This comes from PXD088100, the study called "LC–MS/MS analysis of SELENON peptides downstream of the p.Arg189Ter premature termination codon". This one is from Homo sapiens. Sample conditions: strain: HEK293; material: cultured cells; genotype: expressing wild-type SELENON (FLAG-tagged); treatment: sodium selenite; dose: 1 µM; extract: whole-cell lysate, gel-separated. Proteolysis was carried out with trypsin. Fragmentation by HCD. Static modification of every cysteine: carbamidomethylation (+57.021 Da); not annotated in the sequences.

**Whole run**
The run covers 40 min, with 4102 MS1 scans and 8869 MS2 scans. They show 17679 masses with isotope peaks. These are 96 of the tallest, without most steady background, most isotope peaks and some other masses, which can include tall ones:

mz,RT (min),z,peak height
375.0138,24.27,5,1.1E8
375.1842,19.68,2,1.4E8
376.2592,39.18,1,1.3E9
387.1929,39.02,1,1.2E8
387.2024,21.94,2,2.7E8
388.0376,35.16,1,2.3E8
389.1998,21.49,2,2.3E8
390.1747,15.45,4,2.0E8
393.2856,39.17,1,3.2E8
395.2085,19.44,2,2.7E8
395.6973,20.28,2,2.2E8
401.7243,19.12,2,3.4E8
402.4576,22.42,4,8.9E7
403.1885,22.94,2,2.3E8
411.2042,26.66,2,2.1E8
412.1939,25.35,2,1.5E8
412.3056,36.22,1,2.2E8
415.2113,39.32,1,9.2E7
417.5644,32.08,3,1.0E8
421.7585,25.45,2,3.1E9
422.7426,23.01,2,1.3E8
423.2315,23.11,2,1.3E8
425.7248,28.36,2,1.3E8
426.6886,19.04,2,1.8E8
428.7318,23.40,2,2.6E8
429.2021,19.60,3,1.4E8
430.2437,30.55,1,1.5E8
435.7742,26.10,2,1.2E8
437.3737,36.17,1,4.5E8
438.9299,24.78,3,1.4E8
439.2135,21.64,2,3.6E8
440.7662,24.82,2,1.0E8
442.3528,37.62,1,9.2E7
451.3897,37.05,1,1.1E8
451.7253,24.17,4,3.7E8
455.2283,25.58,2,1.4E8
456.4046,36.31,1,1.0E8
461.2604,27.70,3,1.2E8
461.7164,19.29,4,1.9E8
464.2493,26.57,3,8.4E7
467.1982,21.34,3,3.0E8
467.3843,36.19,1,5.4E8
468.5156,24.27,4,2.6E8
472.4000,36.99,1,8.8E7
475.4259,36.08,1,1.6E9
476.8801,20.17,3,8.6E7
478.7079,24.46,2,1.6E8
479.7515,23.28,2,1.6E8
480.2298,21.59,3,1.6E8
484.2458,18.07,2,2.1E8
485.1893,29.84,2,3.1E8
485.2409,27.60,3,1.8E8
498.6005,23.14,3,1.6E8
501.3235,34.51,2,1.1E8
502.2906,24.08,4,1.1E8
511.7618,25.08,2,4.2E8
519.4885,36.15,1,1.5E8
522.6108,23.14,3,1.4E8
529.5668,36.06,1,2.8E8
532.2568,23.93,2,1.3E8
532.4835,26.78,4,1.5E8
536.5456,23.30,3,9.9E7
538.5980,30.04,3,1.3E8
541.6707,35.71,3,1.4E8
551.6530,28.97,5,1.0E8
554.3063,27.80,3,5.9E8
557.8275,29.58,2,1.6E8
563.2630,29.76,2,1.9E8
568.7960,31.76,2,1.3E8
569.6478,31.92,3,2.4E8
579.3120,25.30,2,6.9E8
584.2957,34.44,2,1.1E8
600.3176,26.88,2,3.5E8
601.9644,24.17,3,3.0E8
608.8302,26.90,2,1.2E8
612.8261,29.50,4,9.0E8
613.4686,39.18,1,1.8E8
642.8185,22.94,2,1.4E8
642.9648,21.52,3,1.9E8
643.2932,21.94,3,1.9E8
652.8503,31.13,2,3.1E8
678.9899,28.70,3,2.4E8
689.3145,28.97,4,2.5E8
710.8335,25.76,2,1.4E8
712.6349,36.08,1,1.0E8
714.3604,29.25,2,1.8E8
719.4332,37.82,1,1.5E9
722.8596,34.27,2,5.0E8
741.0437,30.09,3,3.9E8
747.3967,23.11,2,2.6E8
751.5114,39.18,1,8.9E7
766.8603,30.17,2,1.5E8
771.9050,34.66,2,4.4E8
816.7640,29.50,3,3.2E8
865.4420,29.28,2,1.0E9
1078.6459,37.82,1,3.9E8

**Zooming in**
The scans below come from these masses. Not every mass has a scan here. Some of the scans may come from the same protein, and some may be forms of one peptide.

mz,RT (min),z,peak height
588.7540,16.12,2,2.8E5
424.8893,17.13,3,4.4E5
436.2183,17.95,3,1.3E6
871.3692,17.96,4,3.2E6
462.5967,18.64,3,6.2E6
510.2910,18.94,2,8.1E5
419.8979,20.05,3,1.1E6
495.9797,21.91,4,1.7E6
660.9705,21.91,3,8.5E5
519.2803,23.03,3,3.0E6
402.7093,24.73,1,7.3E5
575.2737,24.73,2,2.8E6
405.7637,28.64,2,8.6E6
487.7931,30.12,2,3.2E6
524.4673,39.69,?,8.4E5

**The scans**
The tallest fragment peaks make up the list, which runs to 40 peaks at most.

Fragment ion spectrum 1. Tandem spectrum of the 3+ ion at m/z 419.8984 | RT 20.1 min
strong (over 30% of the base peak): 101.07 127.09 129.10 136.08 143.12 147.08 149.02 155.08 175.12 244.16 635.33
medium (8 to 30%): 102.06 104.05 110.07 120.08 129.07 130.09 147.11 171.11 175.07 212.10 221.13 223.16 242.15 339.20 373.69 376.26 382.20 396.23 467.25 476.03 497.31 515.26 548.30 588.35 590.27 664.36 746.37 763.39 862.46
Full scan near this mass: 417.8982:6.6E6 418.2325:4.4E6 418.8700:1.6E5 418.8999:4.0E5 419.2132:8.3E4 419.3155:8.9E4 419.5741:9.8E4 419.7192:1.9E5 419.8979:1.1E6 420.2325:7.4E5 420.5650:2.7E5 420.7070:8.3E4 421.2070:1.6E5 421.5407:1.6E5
Fragment ions:
147.11 → y1 +K
376.26 → y3 +KT
548.30 → y5 +GD
635.33 → y6 +S
763.39 → y7 +Q
382.20 → y7++
862.46 → y8 +V
467.25 → y9++ +A
155.08 → b2 +GP
212.10 → b3 +G
396.23 → b5 +LA
129.10 → y1-H2O
130.09 → y1-NH3
746.37 → y7-NH3
373.69 → y7-NH3++
127.09 → a2
242.15 → int. GLA
339.20 → int. PGLA
101.07 → Q immonium
Putative peptide: GPGLAVQSGDKTK - 0.99
From: RNA-binding protein 14 (RBM14, Q96PK6)

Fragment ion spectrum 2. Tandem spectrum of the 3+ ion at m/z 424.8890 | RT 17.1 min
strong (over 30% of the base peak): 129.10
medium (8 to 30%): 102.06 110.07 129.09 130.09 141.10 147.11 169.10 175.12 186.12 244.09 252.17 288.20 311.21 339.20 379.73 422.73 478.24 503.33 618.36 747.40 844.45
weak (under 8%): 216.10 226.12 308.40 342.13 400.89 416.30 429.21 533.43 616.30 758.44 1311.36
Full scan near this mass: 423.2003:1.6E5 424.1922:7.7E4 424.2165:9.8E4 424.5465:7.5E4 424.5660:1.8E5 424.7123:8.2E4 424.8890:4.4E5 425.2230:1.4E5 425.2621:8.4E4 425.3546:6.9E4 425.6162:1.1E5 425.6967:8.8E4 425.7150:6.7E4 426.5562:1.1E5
Fragment ions:
175.12 → y1 +R
288.20 → y2 +L
416.30 → y3 +K
503.33 → y4 +S
252.17 → y4++
618.36 → y5 +D
747.40 → y6 +E
844.45 → y7 +P
422.73 → y7++
186.12 → b2 +GK
429.21 → b4 +NE
478.24 → y8-H2O++
169.10 → b2-NH3
216.10 → int. NE-CO
244.09 → int. NE
342.13 → int. PED
102.06 → E immonium
Putative peptide: GKNEPEDSKLR - 0.99
From: Origin recognition complex subunit 3 (ORC3, Q9UBD5)

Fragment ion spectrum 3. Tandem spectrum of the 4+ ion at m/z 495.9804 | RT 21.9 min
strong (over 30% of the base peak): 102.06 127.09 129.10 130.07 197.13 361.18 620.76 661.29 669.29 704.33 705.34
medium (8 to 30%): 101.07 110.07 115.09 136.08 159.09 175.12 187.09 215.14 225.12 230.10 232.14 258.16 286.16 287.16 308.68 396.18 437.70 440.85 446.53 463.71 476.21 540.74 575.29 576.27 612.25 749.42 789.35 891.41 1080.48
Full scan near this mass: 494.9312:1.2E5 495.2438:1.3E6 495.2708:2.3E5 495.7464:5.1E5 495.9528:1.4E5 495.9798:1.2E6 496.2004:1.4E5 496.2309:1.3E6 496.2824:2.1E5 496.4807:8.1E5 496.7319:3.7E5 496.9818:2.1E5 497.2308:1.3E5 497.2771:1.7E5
Fragment ions:
175.12 → y1 +R
232.14 → y2 +G
361.18 → y3 +E
476.21 → y4 +D
661.29 → y6 +GQ
789.35 → y7 +Q
463.71 → y8++ +H
1080.48 → y10 +GP
540.74 → y10++
620.76 → y11++ +C
669.29 → y12++ +P
446.53 → y12+++
230.10 → y4-NH3++
612.25 → y11-NH3++
101.07 → Q immonium
102.06 → E immonium
110.07 → H immonium
159.09 → W immonium
Putative peptide: VKEWTPCGPHQGQDEGR - 0.99
From: Sterile alpha motif domain-containing protein 1 (SAMD1, Q6SPF0)

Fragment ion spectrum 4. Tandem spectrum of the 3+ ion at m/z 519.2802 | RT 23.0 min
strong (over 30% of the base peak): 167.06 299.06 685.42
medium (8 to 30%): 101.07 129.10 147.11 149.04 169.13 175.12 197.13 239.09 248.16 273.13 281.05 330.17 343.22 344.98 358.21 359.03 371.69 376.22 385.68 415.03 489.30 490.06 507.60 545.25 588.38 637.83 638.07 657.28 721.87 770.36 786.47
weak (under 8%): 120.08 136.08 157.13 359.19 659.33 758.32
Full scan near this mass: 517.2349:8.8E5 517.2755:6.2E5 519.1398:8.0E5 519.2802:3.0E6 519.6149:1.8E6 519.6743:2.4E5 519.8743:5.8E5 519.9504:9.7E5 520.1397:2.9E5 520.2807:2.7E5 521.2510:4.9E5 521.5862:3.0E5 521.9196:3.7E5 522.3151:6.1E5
Fragment ions:
147.11 → y1 +K
248.16 → y2 +T
376.22 → y3 +Q
489.30 → y4 +L
588.38 → y5 +V
685.42 → y6 +P
343.22 → y6++
786.47 → y7 +T
721.87 → y12++
545.25 → b4
273.13 → b4++
770.36 → b6 +PQ
385.68 → b6++
129.10 → y1-H2O
358.21 → y3-H2O
359.19 → y3-NH3
101.07 → Q immonium
Putative peptide: ICRDPQTPVLQTK - 0.99
From: Targeting protein for Xklp2 (TPX2, Q9ULW0)

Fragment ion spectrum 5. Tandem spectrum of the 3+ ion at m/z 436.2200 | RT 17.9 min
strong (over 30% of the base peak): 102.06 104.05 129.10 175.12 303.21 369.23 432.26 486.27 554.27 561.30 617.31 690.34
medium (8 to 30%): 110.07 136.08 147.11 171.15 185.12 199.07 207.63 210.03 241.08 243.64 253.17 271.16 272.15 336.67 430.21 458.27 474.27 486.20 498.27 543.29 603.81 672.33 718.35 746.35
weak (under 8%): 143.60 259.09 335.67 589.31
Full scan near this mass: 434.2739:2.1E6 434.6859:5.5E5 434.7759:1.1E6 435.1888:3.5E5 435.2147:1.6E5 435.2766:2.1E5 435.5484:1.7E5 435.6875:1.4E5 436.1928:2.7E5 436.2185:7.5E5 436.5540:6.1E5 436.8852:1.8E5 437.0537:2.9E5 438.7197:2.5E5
Fragment ions:
175.12 → y1 +R
303.21 → y2 +K
432.26 → y3 +E
561.30 → y4 +E
690.34 → y5 +E
486.27 → b4
243.64 → b4++
617.31 → b5 +M
746.35 → b6 +E
143.60 → y2-NH3++
207.63 → y3-H2O++
543.29 → y4-H2O
272.15 → y4-H2O++
672.33 → y5-H2O
336.67 → y5-H2O++
253.17 → b2-NH3
458.27 → a4
589.31 → a5
718.35 → a6
430.21 → prec-H2O+++
241.08 → int. EE-H2O
259.09 → int. EE
102.06 → E immonium
104.05 → M immonium
Putative peptide: LRSEMEEEKR - 0.99
From: Zinc finger MYND domain-containing protein 11 (ZMYND11, Q15326)

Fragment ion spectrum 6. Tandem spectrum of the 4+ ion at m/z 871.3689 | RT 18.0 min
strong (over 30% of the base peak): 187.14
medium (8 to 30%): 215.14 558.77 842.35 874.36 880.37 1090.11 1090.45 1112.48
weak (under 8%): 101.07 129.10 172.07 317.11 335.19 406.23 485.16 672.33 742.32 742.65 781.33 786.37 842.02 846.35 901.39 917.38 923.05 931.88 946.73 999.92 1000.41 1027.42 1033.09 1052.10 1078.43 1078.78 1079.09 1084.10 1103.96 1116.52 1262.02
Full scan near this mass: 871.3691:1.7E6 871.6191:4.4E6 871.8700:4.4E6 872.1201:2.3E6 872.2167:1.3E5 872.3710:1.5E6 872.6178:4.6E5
Fragment ions:
335.19 → y3 +STK
406.23 → y4 +A
672.33 → y6 +HE
786.37 → y7 +N
901.39 → y8 +D
1116.52 → y10 +SK
558.77 → y10++
781.33 → y14++
874.36 → y16++ +GE
999.92 → y18++ +HN
1112.48 → y20++ +PQ
1262.02 → y23++ +GNQ
1090.11 → y31+++
215.14 → b2 +TL
1079.09 → b31+++
129.10 → y1-H2O
1103.96 → y20-NH3++
187.14 → a2
172.07 → int. GN
317.11 → int. N[+0.9840]GGS
101.07 → Q immonium
1090.45 → y31+++ M+1
Putative peptide: TLN[+0.9840]GGSDAQDGNQPQHNGESNEDSKDNHEASTK - 0.60; else TLNGGSDAQDGNQPQHN[+0.9840]GESNEDSKDNHEASTK - 0.20; else TLNGGSDAQDGN[+0.9840]QPQHNGESNEDSKDNHEASTK - 0.05
Positional isomers that this scan does not fully resolve.
From: PC4 and SFRS1-interacting protein (PSIP1, O75475)

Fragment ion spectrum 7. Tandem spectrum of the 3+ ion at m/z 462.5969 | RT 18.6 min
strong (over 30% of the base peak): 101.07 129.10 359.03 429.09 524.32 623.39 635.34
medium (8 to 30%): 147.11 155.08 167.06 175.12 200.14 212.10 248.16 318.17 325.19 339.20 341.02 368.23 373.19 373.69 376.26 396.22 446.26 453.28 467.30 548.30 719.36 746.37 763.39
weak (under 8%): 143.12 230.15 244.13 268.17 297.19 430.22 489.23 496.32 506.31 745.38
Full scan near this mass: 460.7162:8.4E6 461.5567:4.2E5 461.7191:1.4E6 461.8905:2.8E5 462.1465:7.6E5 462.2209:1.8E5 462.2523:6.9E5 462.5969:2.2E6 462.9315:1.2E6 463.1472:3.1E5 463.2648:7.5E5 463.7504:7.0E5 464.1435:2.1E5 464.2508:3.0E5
Relative to scan 1, this peptide measures about 128.10 Da heavier. Shared peaks include scan 1's y1, y3, y5, y6 and y7. Moved by the same mass: that scan's b5 to 524.32 (b6 here).
Fragment ions:
147.11 → y1 +K
248.16 → y2 +T
376.26 → y3 +K
548.30 → y5 +GD
635.34 → y6 +S
318.17 → y6++
763.39 → y7 +Q
453.28 → b5
524.32 → b6 +A
623.39 → b7 +V
129.10 → y1-H2O
230.15 → y2-H2O
745.38 → y7-H2O
746.37 → y7-NH3
373.19 → y7-H2O++
373.69 → y7-NH3++
506.31 → b6-H2O
496.32 → a6
155.08 → int. GP
212.10 → int. GPG
244.13 → int. DK
268.17 → int. PGL
325.19 → int. GPGL
339.20 → int. PGLA
101.07 → Q immonium
Putative peptide: KGPGLAVQSGDKTK - 0.99
From: RNA-binding protein 14 (RBM14, Q96PK6)

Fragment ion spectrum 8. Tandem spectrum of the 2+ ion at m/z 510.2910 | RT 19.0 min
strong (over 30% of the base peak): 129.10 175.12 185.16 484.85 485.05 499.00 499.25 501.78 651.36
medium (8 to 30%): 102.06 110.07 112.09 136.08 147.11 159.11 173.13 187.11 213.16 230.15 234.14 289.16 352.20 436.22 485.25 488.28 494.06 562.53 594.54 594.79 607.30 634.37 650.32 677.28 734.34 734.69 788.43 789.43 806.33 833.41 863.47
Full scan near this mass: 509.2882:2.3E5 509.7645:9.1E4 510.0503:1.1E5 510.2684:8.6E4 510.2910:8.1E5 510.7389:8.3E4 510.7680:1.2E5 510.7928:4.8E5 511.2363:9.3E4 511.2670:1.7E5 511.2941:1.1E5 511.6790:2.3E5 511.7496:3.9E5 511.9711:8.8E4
Fragment ions:
175.12 → y1 +R
634.37 → y6
863.47 → y9 +GAT
651.36 → b7
352.20 → y3-NH3
788.43 → y8-H2O
789.43 → y8-NH3
501.78 → prec-NH3++
112.09 → R-NH3 immonium
Putative peptide: RGATPPAPPR - 0.90
From: Sterile alpha motif domain-containing protein 1 (SAMD1, Q6SPF0)

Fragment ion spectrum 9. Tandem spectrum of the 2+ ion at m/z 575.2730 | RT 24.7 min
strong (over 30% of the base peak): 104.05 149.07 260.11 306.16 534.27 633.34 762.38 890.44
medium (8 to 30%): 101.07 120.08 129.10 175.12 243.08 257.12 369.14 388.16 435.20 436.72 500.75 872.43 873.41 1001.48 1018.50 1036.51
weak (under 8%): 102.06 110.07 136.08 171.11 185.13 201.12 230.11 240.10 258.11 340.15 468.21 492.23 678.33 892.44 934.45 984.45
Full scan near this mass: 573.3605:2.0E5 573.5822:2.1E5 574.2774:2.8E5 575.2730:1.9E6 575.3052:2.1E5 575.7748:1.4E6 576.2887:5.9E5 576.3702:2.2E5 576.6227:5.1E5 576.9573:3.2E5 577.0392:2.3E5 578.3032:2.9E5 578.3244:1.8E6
Fragment ions:
175.12 → y1 +R
306.16 → y2 +M
435.20 → y3 +E
534.27 → y4 +V
633.34 → y5 +V
762.38 → y6 +E
890.44 → y7 +Q
1018.50 → y8 +Q
260.11 → b2 +MQ
388.16 → b3 +Q
872.43 → y7-H2O
873.41 → y7-NH3
436.72 → y7-H2O++
1001.48 → y8-NH3
500.75 → y8-H2O++
243.08 → b2-NH3
230.11 → int. QE-CO
240.10 → int. QE-H2O
257.12 → int. QQ
258.11 → int. QE
101.07 → Q immonium
102.06 → E immonium
104.05 → M immonium
Putative peptide: MQQEVVEMR - 0.99
From: Targeting protein for Xklp2 (TPX2, Q9ULW0)

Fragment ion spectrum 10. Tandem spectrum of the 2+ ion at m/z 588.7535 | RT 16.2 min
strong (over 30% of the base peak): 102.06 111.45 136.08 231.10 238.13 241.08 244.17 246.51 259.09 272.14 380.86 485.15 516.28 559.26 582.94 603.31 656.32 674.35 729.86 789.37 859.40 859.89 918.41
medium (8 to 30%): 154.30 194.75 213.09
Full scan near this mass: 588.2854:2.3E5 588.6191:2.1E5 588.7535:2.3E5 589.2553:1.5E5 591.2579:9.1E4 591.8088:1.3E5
Fragment ions:
244.17 → y2 +PK
516.28 → y5 +GSQ
603.31 → y6 +S
674.35 → y7 +A
789.37 → y8 +D
918.41 → y9 +E
259.09 → b2 +EE
241.08 → b2-H2O
485.15 → b4-H2O
102.06 → a1
231.10 → a2
Putative peptide: EEEDASGSQPK - 0.99
From: Origin recognition complex subunit 3 (ORC3, Q9UBD5)

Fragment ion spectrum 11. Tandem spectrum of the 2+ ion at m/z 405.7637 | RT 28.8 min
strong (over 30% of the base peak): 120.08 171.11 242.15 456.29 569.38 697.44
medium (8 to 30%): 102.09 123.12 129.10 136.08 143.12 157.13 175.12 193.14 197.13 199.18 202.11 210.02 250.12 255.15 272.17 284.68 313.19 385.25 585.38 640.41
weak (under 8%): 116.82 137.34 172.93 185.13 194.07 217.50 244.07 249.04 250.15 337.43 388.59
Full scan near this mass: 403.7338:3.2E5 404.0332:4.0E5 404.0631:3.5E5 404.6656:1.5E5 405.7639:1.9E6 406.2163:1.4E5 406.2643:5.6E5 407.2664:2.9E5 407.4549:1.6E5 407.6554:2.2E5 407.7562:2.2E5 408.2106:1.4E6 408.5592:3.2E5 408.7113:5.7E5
Fragment ions:
175.12 → y1 +R
272.17 → y2 +P
385.25 → y3 +L
456.29 → y4 +A
569.38 → y5 +L
640.41 → y6 +A
697.44 → y7 +G
171.11 → b2 +LG
242.15 → b3 +A
255.15 → y2-NH3
143.12 → a2
157.13 → int. AL-CO
185.13 → int. AL
313.19 → int. GALA
Putative peptide: LGALALPR - 0.99
From: Sterile alpha motif domain-containing protein 1 (SAMD1, Q6SPF0)

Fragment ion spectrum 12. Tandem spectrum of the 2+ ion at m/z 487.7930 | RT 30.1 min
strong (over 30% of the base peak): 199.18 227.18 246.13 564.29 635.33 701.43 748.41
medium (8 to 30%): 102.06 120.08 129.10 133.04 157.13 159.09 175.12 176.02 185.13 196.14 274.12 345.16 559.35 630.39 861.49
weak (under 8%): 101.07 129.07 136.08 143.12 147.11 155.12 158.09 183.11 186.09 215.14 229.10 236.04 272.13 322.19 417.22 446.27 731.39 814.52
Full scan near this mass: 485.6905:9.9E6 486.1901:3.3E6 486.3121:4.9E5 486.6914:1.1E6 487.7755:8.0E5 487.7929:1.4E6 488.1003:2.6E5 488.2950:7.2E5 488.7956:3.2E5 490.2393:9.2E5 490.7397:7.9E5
Fragment ions:
175.12 → y1 +R
417.22 → y3 +QN
564.29 → y4 +F
635.33 → y5 +A
748.41 → y6 +I
861.49 → y7 +L
227.18 → b2 +LL
158.09 → y1-NH3
272.13 → y2-NH3
731.39 → y6-NH3
199.18 → a2
157.13 → int. IA-CO
185.13 → int. IA
101.07 → Q immonium
120.08 → F immonium
Putative peptide: LLIAFQNR - 0.99
From: E3 SUMO-protein ligase CBX4 (CBX4, O00257)
Probable co-eluting peptide: CLAALASLR (2+), giving b2 274.12, b3 345.16, y4 446.27, y5 559.35, y6 630.39, y7 701.43

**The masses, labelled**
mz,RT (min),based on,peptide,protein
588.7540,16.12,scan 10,EEEDASGSQPK,ORC3
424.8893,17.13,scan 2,GKNEPEDSKLR,ORC3
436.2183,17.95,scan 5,LRSEMEEEKR,ZMYND11
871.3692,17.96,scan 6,TLN[+0.9840]GGSDAQDGNQPQHNGESNEDSKDNHEASTK (site uncertain),PSIP1
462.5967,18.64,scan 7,KGPGLAVQSGDKTK,RBM14
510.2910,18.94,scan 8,RGATPPAPPR,SAMD1
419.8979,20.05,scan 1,GPGLAVQSGDKTK,RBM14
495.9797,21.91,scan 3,VKEWTPCGPHQGQDEGR,SAMD1
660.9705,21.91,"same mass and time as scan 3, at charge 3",VKEWTPCGPHQGQDEGR,SAMD1
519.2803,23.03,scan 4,ICRDPQTPVLQTK,TPX2
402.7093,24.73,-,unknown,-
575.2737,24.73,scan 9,MQQEVVEMR,TPX2
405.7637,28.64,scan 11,LGALALPR,SAMD1
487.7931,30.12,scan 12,LLIAFQNR,CBX4
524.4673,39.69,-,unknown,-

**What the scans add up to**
- Scans 1 and 7: 2 peptides of RNA-binding protein 14 (RBM14, Q96PK6). These scans cover residues 153-166 of its 669 residues.
- Scans 2 and 10: 2 peptides of Origin recognition complex subunit 3 (ORC3, Q9UBD5). These scans cover residues 33-43 and 509-519 of its 711 residues.
- Scans 3, 8 and 11: 3 peptides of Sterile alpha motif domain-containing protein 1 (SAMD1, Q6SPF0). These scans cover residues 104-113, 292-299 and 377-393 of its 538 residues.
- Scans 4 and 9: 2 peptides of Targeting protein for Xklp2 (TPX2, Q9ULW0). These scans cover residues 221-229 and 363-375 of its 747 residues.